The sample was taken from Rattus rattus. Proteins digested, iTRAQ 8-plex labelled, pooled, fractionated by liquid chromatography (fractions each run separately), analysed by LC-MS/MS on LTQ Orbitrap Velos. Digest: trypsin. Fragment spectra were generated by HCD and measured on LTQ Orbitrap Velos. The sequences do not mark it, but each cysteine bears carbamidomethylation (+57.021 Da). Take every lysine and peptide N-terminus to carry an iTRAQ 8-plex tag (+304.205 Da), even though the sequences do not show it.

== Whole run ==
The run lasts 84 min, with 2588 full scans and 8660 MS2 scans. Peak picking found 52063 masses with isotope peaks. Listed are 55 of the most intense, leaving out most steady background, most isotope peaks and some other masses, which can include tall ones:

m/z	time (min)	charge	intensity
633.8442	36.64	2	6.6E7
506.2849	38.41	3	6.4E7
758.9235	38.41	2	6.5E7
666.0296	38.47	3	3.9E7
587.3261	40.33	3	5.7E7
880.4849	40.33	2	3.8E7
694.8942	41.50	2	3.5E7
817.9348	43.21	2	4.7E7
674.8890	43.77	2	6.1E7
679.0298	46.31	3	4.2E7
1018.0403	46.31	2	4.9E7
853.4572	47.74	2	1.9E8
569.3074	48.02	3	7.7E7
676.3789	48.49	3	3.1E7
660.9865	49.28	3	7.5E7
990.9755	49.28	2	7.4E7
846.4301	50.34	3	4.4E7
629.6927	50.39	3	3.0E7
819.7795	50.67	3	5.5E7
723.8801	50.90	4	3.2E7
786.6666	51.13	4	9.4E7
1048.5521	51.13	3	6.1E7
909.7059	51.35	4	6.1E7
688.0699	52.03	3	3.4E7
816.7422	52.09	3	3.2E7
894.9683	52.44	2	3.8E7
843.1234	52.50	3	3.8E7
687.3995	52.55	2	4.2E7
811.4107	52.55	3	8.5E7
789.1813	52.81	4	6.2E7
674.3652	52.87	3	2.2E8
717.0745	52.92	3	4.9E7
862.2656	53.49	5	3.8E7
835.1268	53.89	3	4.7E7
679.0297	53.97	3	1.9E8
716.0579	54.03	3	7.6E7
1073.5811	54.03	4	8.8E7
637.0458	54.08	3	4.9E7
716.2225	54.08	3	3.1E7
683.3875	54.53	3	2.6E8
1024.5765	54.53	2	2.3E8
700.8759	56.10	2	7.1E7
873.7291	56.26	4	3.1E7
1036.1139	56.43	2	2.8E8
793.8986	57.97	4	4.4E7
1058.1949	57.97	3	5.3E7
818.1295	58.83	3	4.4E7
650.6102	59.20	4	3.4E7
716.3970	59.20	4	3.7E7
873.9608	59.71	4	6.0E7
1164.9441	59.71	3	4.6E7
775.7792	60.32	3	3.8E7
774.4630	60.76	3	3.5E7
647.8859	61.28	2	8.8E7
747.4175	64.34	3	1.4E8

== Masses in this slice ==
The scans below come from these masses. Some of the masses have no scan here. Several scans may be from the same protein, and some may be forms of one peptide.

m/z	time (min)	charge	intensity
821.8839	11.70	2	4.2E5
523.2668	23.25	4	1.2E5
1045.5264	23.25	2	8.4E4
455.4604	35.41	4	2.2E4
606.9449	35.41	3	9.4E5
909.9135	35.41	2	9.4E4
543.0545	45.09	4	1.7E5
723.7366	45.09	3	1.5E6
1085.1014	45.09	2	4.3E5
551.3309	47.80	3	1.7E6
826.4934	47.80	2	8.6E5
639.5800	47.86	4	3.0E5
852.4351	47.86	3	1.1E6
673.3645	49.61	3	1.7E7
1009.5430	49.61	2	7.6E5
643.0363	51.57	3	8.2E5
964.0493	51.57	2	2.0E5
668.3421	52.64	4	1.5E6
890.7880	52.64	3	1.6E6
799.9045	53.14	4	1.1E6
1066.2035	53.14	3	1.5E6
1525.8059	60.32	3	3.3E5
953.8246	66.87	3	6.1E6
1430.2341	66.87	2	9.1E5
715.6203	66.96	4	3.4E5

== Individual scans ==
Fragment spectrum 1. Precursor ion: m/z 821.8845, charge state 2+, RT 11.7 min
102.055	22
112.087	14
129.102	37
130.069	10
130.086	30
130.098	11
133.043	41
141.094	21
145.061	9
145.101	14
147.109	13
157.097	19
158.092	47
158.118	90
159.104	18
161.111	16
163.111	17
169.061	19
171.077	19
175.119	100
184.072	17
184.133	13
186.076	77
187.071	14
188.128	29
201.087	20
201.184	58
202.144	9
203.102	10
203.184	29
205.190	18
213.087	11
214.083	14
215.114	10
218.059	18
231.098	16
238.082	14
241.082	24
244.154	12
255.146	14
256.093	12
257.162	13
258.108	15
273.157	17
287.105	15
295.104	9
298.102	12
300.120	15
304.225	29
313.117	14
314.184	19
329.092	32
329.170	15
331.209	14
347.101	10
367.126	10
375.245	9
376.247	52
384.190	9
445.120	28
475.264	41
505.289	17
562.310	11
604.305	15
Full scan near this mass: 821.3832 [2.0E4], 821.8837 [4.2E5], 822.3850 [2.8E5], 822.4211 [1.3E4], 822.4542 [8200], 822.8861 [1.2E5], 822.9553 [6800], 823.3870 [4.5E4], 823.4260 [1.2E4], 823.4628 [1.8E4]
Candidate: AEGCSTEEGSGVR
Match confidence: very high, 99%
Assigned peaks:
102.055	22	E immonium
112.087	14	R-NH3 immonium
129.102	37	n/a
130.069	10	n/a
130.086	30	n/a
130.098	11	n/a
133.043	41	C(cam) immonium
141.094	21	n/a
145.061	9	n/a
145.101	14	n/a
147.109	13	n/a
157.097	19	n/a
158.092	47	y1-NH3
158.118	90	n/a
159.104	18	n/a
161.111	16	n/a
163.111	17	n/a
169.061	19	n/a
171.077	19	n/a
175.119	100	y1
184.072	17	n/a
184.133	13	n/a
186.076	77	n/a
187.071	14	n/a
188.128	29	n/a
201.087	20	n/a
201.184	58	n/a
202.144	9	n/a
203.102	10	n/a
203.184	29	n/a
205.190	18	n/a
213.087	11	n/a
214.083	14	n/a
215.114	10	n/a
218.059	18	n/a
231.098	16	n/a
238.082	14	n/a
241.082	24	n/a
244.154	12	n/a
255.146	14	n/a
256.093	12	n/a
257.162	13	y2-NH3
258.108	15	n/a
273.157	17	n/a
287.105	15	n/a
295.104	9	n/a
298.102	12	n/a
300.120	15	n/a
304.225	29	n/a
313.117	14	n/a
314.184	19	y3-NH3
329.092	32	int EGC-H2O
329.170	15	n/a
331.209	14	y3
347.101	10	int EGC
367.126	10	n/a
375.245	9	n/a
376.247	52	b1
384.190	9	n/a
445.120	28	n/a
475.264	41	y5
505.289	17	b2
562.310	11	b3
604.305	15	y6

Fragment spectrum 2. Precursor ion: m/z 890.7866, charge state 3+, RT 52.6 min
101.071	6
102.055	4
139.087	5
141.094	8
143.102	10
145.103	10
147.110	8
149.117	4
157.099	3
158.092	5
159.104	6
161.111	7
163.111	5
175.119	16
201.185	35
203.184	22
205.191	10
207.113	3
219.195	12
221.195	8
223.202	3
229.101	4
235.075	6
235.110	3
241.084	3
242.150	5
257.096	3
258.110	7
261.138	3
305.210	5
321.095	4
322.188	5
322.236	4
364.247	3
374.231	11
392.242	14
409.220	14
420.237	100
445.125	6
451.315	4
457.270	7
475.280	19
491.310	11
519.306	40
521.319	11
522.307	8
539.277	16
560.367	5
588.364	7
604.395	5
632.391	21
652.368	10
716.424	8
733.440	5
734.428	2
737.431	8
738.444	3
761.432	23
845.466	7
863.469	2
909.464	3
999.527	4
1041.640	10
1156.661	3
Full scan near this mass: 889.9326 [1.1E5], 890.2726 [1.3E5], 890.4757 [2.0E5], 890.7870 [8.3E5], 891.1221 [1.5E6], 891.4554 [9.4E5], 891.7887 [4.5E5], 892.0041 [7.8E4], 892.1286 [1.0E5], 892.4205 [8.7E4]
Candidate: SM[Oxidation]IQEVDEDFDSKLSFR
Match confidence: very high, 99%
Assigned peaks:
101.071	6	Q immonium
102.055	4	E immonium
139.087	5	n/a
141.094	8	n/a
143.102	10	n/a
145.103	10	n/a
147.110	8	n/a
149.117	4	n/a
157.099	3	n/a
158.092	5	y1-NH3
159.104	6	n/a
161.111	7	n/a
163.111	5	n/a
175.119	16	y1
201.185	35	n/a
203.184	22	n/a
205.191	10	n/a
207.113	3	n/a
219.195	12	n/a
221.195	8	n/a
223.202	3	n/a
229.101	4	n/a
235.075	6	n/a
235.110	3	n/a
241.084	3	n/a
242.150	5	n/a
257.096	3	n/a
258.110	7	n/a
261.138	3	n/a
305.210	5	tag ion
321.095	4	n/a
322.188	5	y2
322.236	4	n/a
364.247	3	a1
374.231	11	n/a
392.242	14	b1
409.220	14	y3
420.237	100	n/a
445.125	6	n/a
451.315	4	n/a
457.270	7	n/a
475.280	19	b2-CH4SO
491.310	11	n/a
519.306	40	n/a
521.319	11	y6++
522.307	8	y4
539.277	16	b2
560.367	5	n/a
588.364	7	b3-CH4SO
604.395	5	n/a
632.391	21	n/a
652.368	10	b3
716.424	8	b4-CH4SO
733.440	5	n/a
734.428	2	n/a
737.431	8	n/a
738.444	3	n/a
761.432	23	n/a
845.466	7	b5-CH4SO
863.469	2	n/a
909.464	3	b5
999.527	4	n/a
1041.640	10	y6
1156.661	3	y7

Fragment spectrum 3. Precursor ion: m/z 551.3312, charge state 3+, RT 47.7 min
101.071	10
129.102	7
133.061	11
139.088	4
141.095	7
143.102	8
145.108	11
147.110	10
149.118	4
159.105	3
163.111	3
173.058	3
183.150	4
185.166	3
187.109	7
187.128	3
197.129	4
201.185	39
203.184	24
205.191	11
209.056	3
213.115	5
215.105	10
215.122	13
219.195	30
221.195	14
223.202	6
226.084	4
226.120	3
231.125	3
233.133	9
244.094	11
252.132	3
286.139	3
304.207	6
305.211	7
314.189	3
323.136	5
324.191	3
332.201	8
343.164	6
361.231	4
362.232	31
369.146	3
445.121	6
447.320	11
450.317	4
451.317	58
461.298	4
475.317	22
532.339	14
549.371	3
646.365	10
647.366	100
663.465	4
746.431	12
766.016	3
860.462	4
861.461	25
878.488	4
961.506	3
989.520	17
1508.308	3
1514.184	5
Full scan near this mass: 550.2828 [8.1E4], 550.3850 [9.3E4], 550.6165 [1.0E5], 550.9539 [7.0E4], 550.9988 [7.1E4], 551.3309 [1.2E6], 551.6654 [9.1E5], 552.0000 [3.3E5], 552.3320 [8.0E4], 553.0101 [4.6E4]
Candidate: GLGDVDQLVK
Match confidence: very high, 99%
Assigned peaks:
101.071	10	Q immonium
129.102	7	n/a
133.061	11	n/a
139.088	4	n/a
141.095	7	n/a
143.102	8	n/a
145.108	11	n/a
147.110	10	n/a
149.118	4	n/a
159.105	3	n/a
163.111	3	n/a
173.058	3	int GD
183.150	4	n/a
185.166	3	n/a
187.109	7	int DV-CO
187.128	3	n/a
197.129	4	n/a
201.185	39	n/a
203.184	24	n/a
205.191	11	n/a
209.056	3	n/a
213.115	5	n/a
215.105	10	int DV
215.122	13	n/a
219.195	30	n/a
221.195	14	n/a
223.202	6	n/a
226.084	4	n/a
226.120	3	n/a
231.125	3	n/a
233.133	9	n/a
244.094	11	int DQ
252.132	3	n/a
286.139	3	int LGD
304.207	6	n/a
305.211	7	tag ion
314.189	3	n/a
323.136	5	n/a
324.191	3	n/a
332.201	8	n/a
343.164	6	int VDQ
361.231	4	n/a
362.232	31	b1
369.146	3	n/a
445.121	6	n/a
447.320	11	a2
450.317	4	n/a
451.317	58	y1
461.298	4	n/a
475.317	22	b2
532.339	14	b3
549.371	3	n/a
646.365	10	n/a
647.366	100	b4
663.465	4	y3
746.431	12	b5
766.016	3	n/a
860.462	4	n/a
861.461	25	b6
878.488	4	n/a
961.506	3	n/a
989.520	17	b7
1508.308	3	n/a
1514.184	5	n/a

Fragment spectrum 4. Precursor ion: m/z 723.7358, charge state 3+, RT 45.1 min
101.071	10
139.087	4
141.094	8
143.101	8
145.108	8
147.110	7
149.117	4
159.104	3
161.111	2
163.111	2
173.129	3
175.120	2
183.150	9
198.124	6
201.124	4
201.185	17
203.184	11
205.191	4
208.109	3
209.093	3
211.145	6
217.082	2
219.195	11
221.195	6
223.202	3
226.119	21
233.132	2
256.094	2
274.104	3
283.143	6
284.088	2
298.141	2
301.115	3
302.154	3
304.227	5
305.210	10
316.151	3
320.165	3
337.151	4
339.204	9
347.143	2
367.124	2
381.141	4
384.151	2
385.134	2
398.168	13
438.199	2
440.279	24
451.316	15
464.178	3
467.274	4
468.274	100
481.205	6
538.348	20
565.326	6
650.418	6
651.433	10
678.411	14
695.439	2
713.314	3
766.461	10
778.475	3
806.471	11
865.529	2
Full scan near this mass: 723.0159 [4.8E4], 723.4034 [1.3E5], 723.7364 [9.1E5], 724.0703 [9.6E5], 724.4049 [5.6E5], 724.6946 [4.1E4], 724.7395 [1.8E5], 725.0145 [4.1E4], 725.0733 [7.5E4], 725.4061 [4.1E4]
Candidate: YPIQPQGDTVDLSK
Match confidence: very high, 99%
Assigned peaks:
101.071	10	Q immonium
139.087	4	n/a
141.094	8	n/a
143.101	8	n/a
145.108	8	n/a
147.110	7	n/a
149.117	4	n/a
159.104	3	n/a
161.111	2	n/a
163.111	2	n/a
173.129	3	int TV-CO
175.120	2	n/a
183.150	9	int PI-CO
198.124	6	int QP-CO
201.124	4	int TV
201.185	17	n/a
203.184	11	n/a
205.191	4	n/a
208.109	3	n/a
209.093	3	n/a
211.145	6	int PI
217.082	2	int DT
219.195	11	n/a
221.195	6	n/a
223.202	3	n/a
226.119	21	int QP
233.132	2	n/a
256.094	2	int GDT-H2O
274.104	3	int GDT
283.143	6	int PQG
284.088	2	n/a
298.141	2	int DTV-H2O
301.115	3	int QGD
302.154	3	n/a
304.227	5	n/a
305.210	10	tag ion
316.151	3	int DTV
320.165	3	n/a
337.151	4	n/a
339.204	9	int PIQ
347.143	2	n/a
367.124	2	n/a
381.141	4	n/a
384.151	2	n/a
385.134	2	n/a
398.168	13	int PQGD
438.199	2	n/a
440.279	24	a1
451.316	15	y1
464.178	3	n/a
467.274	4	n/a
468.274	100	b1
481.205	6	n/a
538.348	20	y2
565.326	6	b2
650.418	6	a3
651.433	10	y3
678.411	14	b3
695.439	2	n/a
713.314	3	n/a
766.461	10	y4
778.475	3	a4
806.471	11	b4
865.529	2	y5

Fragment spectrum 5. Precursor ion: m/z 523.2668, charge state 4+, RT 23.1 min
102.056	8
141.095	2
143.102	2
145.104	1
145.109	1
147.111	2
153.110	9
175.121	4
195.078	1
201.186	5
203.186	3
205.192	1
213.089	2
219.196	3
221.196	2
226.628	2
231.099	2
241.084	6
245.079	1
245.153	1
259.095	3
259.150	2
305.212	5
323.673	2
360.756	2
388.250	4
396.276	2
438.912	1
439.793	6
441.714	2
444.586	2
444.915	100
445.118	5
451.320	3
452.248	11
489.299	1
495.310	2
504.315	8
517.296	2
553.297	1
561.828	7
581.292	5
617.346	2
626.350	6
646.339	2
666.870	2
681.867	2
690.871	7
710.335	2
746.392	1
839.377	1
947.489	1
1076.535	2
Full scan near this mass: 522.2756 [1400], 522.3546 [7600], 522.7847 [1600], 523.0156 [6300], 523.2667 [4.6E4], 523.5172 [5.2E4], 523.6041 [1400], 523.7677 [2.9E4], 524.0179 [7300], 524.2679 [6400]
Candidate: M[Oxidation]EEEEDESALKR
Match confidence: very high, 99%
Assigned peaks:
102.056	8	E immonium
141.095	2	n/a
143.102	2	n/a
145.104	1	n/a
145.109	1	n/a
147.111	2	n/a
153.110	9	n/a
175.121	4	y1
195.078	1	n/a
201.186	5	n/a
203.186	3	n/a
205.192	1	n/a
213.089	2	n/a
219.196	3	n/a
221.196	2	n/a
226.628	2	n/a
231.099	2	n/a
241.084	6	n/a
245.079	1	n/a
245.153	1	n/a
259.095	3	n/a
259.150	2	n/a
305.212	5	tag ion
323.673	2	n/a
360.756	2	y3++
388.250	4	n/a
396.276	2	y4++
438.912	1	n/a
439.793	6	y5++
441.714	2	n/a
444.586	2	n/a
444.915	100	n/a
445.118	5	n/a
451.320	3	n/a
452.248	11	b1
489.299	1	n/a
495.310	2	y6-H2O++
504.315	8	y6++
517.296	2	b2-CH4SO
553.297	1	a2
561.828	7	y7++
581.292	5	b2
617.346	2	y8-H2O++
626.350	6	y8++
646.339	2	b3-CH4SO
666.870	2	n/a
681.867	2	y9-H2O++
690.871	7	y9++
710.335	2	b3
746.392	1	y10-H2O++
839.377	1	b4
947.489	1	n/a
1076.535	2	n/a

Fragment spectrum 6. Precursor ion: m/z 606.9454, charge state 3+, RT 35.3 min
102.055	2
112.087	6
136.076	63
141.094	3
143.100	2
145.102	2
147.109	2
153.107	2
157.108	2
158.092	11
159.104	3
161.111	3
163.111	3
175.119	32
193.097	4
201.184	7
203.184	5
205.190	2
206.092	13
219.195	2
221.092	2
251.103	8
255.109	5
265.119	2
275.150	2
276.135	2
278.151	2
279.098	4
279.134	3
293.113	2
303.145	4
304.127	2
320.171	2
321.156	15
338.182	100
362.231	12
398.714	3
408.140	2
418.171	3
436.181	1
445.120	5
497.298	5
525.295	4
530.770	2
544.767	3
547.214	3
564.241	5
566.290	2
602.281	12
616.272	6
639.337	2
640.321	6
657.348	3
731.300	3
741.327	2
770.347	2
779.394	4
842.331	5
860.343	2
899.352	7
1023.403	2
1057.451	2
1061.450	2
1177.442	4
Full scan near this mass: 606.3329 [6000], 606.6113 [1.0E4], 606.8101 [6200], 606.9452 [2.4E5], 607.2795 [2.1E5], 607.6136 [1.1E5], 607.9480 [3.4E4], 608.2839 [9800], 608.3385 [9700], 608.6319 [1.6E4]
Candidate: GYDRYEDYDYR
Match confidence: very high, 99%
Assigned peaks:
102.055	2	E immonium
112.087	6	R-NH3 immonium
136.076	63	Y immonium
141.094	3	n/a
143.100	2	n/a
145.102	2	n/a
147.109	2	n/a
153.107	2	n/a
157.108	2	y1-H2O
158.092	11	y1-NH3
159.104	3	n/a
161.111	3	n/a
163.111	3	n/a
175.119	32	y1
193.097	4	n/a
201.184	7	n/a
203.184	5	n/a
205.190	2	n/a
206.092	13	n/a
219.195	2	n/a
221.092	2	n/a
251.103	8	int YD-CO
255.109	5	n/a
265.119	2	int YE-CO
275.150	2	n/a
276.135	2	n/a
278.151	2	n/a
279.098	4	int YD
279.134	3	n/a
293.113	2	int YE
303.145	4	n/a
304.127	2	n/a
320.171	2	y2-H2O
321.156	15	y2-NH3
338.182	100	y2
362.231	12	b1
398.714	3	b4++
408.140	2	int YED
418.171	3	n/a
436.181	1	y3-NH3
445.120	5	n/a
497.298	5	a2
525.295	4	b2
530.770	2	n/a
544.767	3	b6++
547.214	3	n/a
564.241	5	int DRYE
566.290	2	n/a
602.281	12	b7++
616.272	6	y4
639.337	2	n/a
640.321	6	b3
657.348	3	n/a
731.300	3	y5
741.327	2	b9++
770.347	2	n/a
779.394	4	b4-NH3
842.331	5	y6-H2O
860.343	2	y6
899.352	7	n/a
1023.403	2	y7
1057.451	2	n/a
1061.450	2	n/a
1177.442	4	n/a

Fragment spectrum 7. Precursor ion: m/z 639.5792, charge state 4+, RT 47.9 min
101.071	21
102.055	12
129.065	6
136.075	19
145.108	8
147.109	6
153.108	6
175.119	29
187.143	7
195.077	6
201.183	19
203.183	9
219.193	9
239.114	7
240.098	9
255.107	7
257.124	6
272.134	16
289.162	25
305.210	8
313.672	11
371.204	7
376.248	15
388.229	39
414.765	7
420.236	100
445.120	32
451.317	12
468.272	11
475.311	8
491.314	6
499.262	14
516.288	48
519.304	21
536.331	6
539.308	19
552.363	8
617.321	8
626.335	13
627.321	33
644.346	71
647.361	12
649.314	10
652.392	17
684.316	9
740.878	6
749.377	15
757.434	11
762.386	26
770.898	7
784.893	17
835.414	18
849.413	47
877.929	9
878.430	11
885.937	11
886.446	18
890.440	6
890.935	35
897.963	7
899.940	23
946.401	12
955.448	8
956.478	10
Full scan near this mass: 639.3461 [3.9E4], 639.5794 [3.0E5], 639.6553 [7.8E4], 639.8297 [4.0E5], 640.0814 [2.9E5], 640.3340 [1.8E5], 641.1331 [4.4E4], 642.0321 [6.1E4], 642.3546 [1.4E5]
Candidate: DVQDESYRLSAETLQQVNR
Match confidence: very high, 99%
Assigned peaks:
101.071	21	Q immonium
102.055	12	E immonium
129.065	6	n/a
136.075	19	Y immonium
145.108	8	n/a
147.109	6	n/a
153.108	6	n/a
175.119	29	y1
187.143	7	n/a
195.077	6	n/a
201.183	19	n/a
203.183	9	n/a
219.193	9	n/a
239.114	7	n/a
240.098	9	n/a
255.107	7	n/a
257.124	6	int QQ
272.134	16	y2-NH3
289.162	25	y2
305.210	8	tag ion
313.672	11	n/a
371.204	7	y3-NH3
376.248	15	n/a
388.229	39	y3
414.765	7	n/a
420.236	100	b1
445.120	32	n/a
451.317	12	n/a
468.272	11	n/a
475.311	8	n/a
491.314	6	a2
499.262	14	y4-NH3
516.288	48	y4
519.304	21	b2
536.331	6	n/a
539.308	19	n/a
552.363	8	n/a
617.321	8	n/a
626.335	13	n/a
627.321	33	y5-NH3
644.346	71	y5
647.361	12	b3
649.314	10	b8++
652.392	17	n/a
684.316	9	n/a
740.878	6	n/a
749.377	15	b10++
757.434	11	y6
762.386	26	b4
770.898	7	n/a
784.893	17	b11++
835.414	18	n/a
849.413	47	b12++
877.929	9	n/a
878.430	11	n/a
885.937	11	n/a
886.446	18	n/a
890.440	6	n/a
890.935	35	b13-H2O++
897.963	7	n/a
899.940	23	b13++
946.401	12	n/a
955.448	8	n/a
956.478	10	b14++

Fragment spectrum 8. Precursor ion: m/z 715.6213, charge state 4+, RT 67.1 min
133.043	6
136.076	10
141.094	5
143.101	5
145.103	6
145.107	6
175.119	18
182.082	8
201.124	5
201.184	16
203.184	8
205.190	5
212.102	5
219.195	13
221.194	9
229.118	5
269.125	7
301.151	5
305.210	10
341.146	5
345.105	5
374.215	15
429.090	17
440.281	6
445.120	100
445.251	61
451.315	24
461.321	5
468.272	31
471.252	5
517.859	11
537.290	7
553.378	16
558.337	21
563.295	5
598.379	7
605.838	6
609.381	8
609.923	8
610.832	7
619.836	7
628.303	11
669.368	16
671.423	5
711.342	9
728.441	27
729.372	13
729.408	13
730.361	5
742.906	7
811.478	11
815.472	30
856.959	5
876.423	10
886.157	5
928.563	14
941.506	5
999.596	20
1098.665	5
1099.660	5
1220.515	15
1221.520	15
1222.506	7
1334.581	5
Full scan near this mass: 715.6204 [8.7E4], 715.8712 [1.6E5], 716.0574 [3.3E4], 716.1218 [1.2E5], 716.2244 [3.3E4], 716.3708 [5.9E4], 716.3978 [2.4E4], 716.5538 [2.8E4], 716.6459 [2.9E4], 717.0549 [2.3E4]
Candidate: YCTFNDDIQGTAAVALSGLLAAQR
Match confidence: very high, 99%
Assigned peaks:
133.043	6	C(cam) immonium
136.076	10	Y immonium
141.094	5	n/a
143.101	5	n/a
145.103	6	n/a
145.107	6	n/a
175.119	18	y1
182.082	8	n/a
201.124	5	int LS
201.184	16	n/a
203.184	8	n/a
205.190	5	n/a
212.102	5	n/a
219.195	13	n/a
221.194	9	n/a
229.118	5	int DI
269.125	7	n/a
301.151	5	int GTAA
305.210	10	tag ion
341.146	5	n/a
345.105	5	int NDD
374.215	15	y3
429.090	17	n/a
440.281	6	a1
445.120	100	n/a
445.251	61	y4
451.315	24	n/a
461.321	5	n/a
468.272	31	b1
471.252	5	n/a
517.859	11	n/a
537.290	7	n/a
553.378	16	n/a
558.337	21	y5
563.295	5	n/a
598.379	7	n/a
605.838	6	n/a
609.381	8	n/a
609.923	8	n/a
610.832	7	n/a
619.836	7	n/a
628.303	11	b2
669.368	16	n/a
671.423	5	y6
711.342	9	n/a
728.441	27	y7
729.372	13	n/a
729.408	13	n/a
730.361	5	n/a
742.906	7	n/a
811.478	11	y17-H2O++
815.472	30	y8
856.959	5	n/a
876.423	10	b4
886.157	5	n/a
928.563	14	y9
941.506	5	n/a
999.596	20	y10
1098.665	5	y11
1099.660	5	y11 13C
1220.515	15	b7
1221.520	15	b7 13C
1222.506	7	b7 13C2
1334.581	5	n/a

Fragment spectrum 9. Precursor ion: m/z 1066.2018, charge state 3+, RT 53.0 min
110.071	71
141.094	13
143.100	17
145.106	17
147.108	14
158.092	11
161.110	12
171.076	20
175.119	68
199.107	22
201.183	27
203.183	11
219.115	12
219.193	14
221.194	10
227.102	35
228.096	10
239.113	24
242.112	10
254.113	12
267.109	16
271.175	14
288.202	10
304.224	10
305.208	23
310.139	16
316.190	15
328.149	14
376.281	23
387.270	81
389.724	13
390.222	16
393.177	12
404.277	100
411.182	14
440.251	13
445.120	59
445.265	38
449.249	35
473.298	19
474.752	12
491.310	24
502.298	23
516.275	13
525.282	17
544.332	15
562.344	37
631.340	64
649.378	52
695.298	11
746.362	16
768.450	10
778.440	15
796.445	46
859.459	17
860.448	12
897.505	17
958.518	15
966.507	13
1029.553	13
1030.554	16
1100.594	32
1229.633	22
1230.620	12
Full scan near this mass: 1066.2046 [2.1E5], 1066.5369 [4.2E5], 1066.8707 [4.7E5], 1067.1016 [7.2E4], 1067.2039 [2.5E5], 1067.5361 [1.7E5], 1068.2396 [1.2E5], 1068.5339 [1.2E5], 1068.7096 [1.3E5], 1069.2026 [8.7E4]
Candidate: VSASFTSTAM[Oxidation]VPETTHEAAVIDEDVLR
Match confidence: very high, 99%
Assigned peaks:
110.071	71	H immonium
141.094	13	n/a
143.100	17	n/a
145.106	17	n/a
147.108	14	n/a
158.092	11	y1-NH3
161.110	12	n/a
171.076	20	n/a
175.119	68	y1
199.107	22	int PE-CO
201.183	27	n/a
203.183	11	n/a
219.115	12	n/a
219.193	14	n/a
221.194	10	n/a
227.102	35	int PE
228.096	10	n/a
239.113	24	int TH
242.112	10	n/a
254.113	12	n/a
267.109	16	int HE
271.175	14	y2-NH3
288.202	10	y2
304.224	10	n/a
305.208	23	tag ion
310.139	16	int PET-H2O
316.190	15	n/a
328.149	14	int PET
376.281	23	a1
387.270	81	y3
389.724	13	n/a
390.222	16	n/a
393.177	12	int SASF
404.277	100	b1
411.182	14	n/a
440.251	13	n/a
445.120	59	n/a
445.265	38	n/a
449.249	35	n/a
473.298	19	b2-H2O
474.752	12	n/a
491.310	24	b2
502.298	23	y4
516.275	13	n/a
525.282	17	n/a
544.332	15	b3-H2O
562.344	37	b3
631.340	64	y5
649.378	52	b4
695.298	11	int PETTHE
746.362	16	y6
768.450	10	a5
778.440	15	b5-H2O
796.445	46	b5
859.459	17	y7
860.448	12	y7 13C
897.505	17	b6
958.518	15	y8
966.507	13	b7-H2O
1029.553	13	y9
1030.554	16	y9 13C
1100.594	32	y10
1229.633	22	y11
1230.620	12	y11 13C

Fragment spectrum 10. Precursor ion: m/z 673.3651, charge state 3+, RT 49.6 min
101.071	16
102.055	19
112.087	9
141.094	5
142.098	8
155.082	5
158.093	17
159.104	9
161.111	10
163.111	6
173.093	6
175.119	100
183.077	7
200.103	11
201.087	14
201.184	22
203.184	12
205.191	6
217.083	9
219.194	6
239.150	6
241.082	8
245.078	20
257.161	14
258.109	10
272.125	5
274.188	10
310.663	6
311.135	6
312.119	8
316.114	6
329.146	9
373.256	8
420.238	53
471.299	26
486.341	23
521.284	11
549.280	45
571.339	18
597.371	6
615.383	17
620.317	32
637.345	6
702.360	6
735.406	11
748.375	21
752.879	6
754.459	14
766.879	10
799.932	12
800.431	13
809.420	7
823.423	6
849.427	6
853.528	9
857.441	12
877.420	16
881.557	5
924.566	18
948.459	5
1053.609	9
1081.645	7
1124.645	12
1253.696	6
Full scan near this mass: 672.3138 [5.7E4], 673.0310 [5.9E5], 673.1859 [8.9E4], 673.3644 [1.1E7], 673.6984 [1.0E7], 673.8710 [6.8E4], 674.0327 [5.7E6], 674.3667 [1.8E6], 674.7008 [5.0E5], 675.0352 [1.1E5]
Candidate: DEAQEAEAVRELVVR
Match confidence: very high, 99%
Assigned peaks:
101.071	16	Q immonium
102.055	19	E immonium
112.087	9	R-NH3 immonium
141.094	5	n/a
142.098	8	n/a
155.082	5	n/a
158.093	17	y1-NH3
159.104	9	n/a
161.111	10	n/a
163.111	6	n/a
173.093	6	int EA-CO
175.119	100	y1
183.077	7	int EA-H2O
200.103	11	int AQ
201.087	14	int EA
201.184	22	n/a
203.184	12	n/a
205.191	6	n/a
217.083	9	n/a
219.194	6	n/a
239.150	6	n/a
241.082	8	n/a
245.078	20	n/a
257.161	14	y2-NH3
258.109	10	int QE
272.125	5	int AEA
274.188	10	y2
310.663	6	n/a
311.135	6	int EAQ-H2O
312.119	8	n/a
316.114	6	n/a
329.146	9	int EAQ
373.256	8	y3
420.238	53	b1
471.299	26	y8++
486.341	23	y4
521.284	11	a2
549.280	45	b2
571.339	18	y10++
597.371	6	y5-H2O
615.383	17	y5
620.317	32	b3
637.345	6	n/a
702.360	6	b10++
735.406	11	y13++
748.375	21	b4
752.879	6	n/a
754.459	14	y6-NH3
766.879	10	b11++
799.932	12	y14++
800.431	13	y14++ 13C
809.420	7	n/a
823.423	6	b12++
849.427	6	a5
853.528	9	y7-NH3
857.441	12	n/a
877.420	16	b5
881.557	5	n/a
924.566	18	y8-NH3
948.459	5	b6
1053.609	9	y9-NH3
1081.645	7	n/a
1124.645	12	y10-NH3
1253.696	6	y11-NH3

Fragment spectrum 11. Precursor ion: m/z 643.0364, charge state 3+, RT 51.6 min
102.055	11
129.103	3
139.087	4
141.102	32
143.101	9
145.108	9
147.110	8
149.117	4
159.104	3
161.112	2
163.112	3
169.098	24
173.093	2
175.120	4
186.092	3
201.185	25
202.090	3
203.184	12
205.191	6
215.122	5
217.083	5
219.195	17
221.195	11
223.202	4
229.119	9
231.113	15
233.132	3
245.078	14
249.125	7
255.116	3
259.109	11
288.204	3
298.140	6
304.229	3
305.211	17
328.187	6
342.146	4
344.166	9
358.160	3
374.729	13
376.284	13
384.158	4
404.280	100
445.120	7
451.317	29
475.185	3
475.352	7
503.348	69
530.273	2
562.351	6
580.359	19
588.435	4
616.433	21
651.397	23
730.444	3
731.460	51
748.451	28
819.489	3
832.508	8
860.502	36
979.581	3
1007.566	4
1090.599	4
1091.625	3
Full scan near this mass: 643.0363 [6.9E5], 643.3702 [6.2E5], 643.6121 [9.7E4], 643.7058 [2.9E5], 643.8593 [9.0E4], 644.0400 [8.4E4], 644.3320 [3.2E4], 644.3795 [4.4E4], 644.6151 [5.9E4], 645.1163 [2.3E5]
Candidate: VVLDEFTAPAEK
Match confidence: very high, 99%
Assigned peaks:
102.055	11	E immonium
129.103	3	n/a
139.087	4	n/a
141.102	32	int AP-CO
143.101	9	n/a
145.108	9	n/a
147.110	8	n/a
149.117	4	n/a
159.104	3	n/a
161.112	2	n/a
163.112	3	n/a
169.098	24	int AP
173.093	2	int TA
175.120	4	n/a
186.092	3	n/a
201.185	25	n/a
202.090	3	n/a
203.184	12	n/a
205.191	6	n/a
215.122	5	n/a
217.083	5	int DE-CO
219.195	17	n/a
221.195	11	n/a
223.202	4	n/a
229.119	9	int LD
231.113	15	int FT-H2O
233.132	3	n/a
245.078	14	int DE
249.125	7	int FT
255.116	3	n/a
259.109	11	n/a
288.204	3	n/a
298.140	6	int PAE
304.229	3	n/a
305.211	17	tag ion
328.187	6	int VLD
342.146	4	n/a
344.166	9	n/a
358.160	3	int LDE
374.729	13	y4++
376.284	13	a1
384.158	4	n/a
404.280	100	b1
445.120	7	n/a
451.317	29	y1
475.185	3	n/a
475.352	7	a2
503.348	69	b2
530.273	2	n/a
562.351	6	y2-H2O
580.359	19	y2
588.435	4	a3
616.433	21	b3
651.397	23	y3
730.444	3	y4-H2O
731.460	51	b4
748.451	28	y4
819.489	3	y5
832.508	8	a5
860.502	36	b5
979.581	3	a6
1007.566	4	b6
1090.599	4	b7-H2O
1091.625	3	n/a

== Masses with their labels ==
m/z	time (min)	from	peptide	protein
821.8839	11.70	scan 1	AEGCSTEEGSGVR	Cpsf1
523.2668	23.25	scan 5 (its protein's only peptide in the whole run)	M[Oxidation]EEEEDESALKR	Mcm6 (rests on one peptide)
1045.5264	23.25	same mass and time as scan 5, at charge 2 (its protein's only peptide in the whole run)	M[Oxidation]EEEEDESALKR	Mcm6 (rests on one peptide)
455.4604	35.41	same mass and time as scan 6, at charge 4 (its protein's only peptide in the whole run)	GYDRYEDYDYR	Tra2a (rests on one peptide)
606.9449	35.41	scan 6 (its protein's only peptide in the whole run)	GYDRYEDYDYR	Tra2a (rests on one peptide)
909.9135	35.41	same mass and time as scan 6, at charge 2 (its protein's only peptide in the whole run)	GYDRYEDYDYR	Tra2a (rests on one peptide)
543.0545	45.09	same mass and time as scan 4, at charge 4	YPIQPQGDTVDLSK	Naglu
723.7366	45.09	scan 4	YPIQPQGDTVDLSK	Naglu
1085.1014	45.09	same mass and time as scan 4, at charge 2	YPIQPQGDTVDLSK	Naglu
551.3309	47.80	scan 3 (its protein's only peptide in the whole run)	GLGDVDQLVK	Lpl (rests on one peptide)
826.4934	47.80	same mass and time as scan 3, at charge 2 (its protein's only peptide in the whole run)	GLGDVDQLVK	Lpl (rests on one peptide)
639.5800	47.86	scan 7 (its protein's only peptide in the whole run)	DVQDESYRLSAETLQQVNR	Pus1 (rests on one peptide)
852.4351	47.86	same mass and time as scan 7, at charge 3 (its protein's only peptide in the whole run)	DVQDESYRLSAETLQQVNR	Pus1 (rests on one peptide)
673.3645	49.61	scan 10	DEAQEAEAVRELVVR	Naglu
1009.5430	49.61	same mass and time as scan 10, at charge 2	DEAQEAEAVRELVVR	Naglu
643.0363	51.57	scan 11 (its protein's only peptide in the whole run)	VVLDEFTAPAEK	N4bp1 (rests on one peptide)
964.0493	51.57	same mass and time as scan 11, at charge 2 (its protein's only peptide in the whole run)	VVLDEFTAPAEK	N4bp1 (rests on one peptide)
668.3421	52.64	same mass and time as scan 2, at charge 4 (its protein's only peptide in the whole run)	SM[Oxidation]IQEVDEDFDSKLSFR	Efhd2 (rests on one peptide)
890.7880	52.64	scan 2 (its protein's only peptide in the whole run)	SM[Oxidation]IQEVDEDFDSKLSFR	Efhd2 (rests on one peptide)
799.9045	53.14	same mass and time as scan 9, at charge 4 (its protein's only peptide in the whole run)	VSASFTSTAM[Oxidation]VPETTHEAAVIDEDVLR	Ppil2 (rests on one peptide)
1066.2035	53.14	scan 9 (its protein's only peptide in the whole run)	VSASFTSTAM[Oxidation]VPETTHEAAVIDEDVLR	Ppil2 (rests on one peptide)
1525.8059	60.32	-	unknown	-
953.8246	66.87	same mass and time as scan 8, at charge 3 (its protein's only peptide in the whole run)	YCTFNDDIQGTAAVALSGLLAAQR	Me2 (rests on one peptide)
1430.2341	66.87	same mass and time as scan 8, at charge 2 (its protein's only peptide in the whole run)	YCTFNDDIQGTAAVALSGLLAAQR	Me2 (rests on one peptide)
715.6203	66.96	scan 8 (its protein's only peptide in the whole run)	YCTFNDDIQGTAAVALSGLLAAQR	Me2 (rests on one peptide)

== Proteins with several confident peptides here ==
- Scans 4 and 10: 2 peptides of Alpha-N-acetylglucosaminidase (Naglu, D3ZZL3, Rattus norvegicus). These scans cover residues 22-36 and 713-726 of its 739 residues.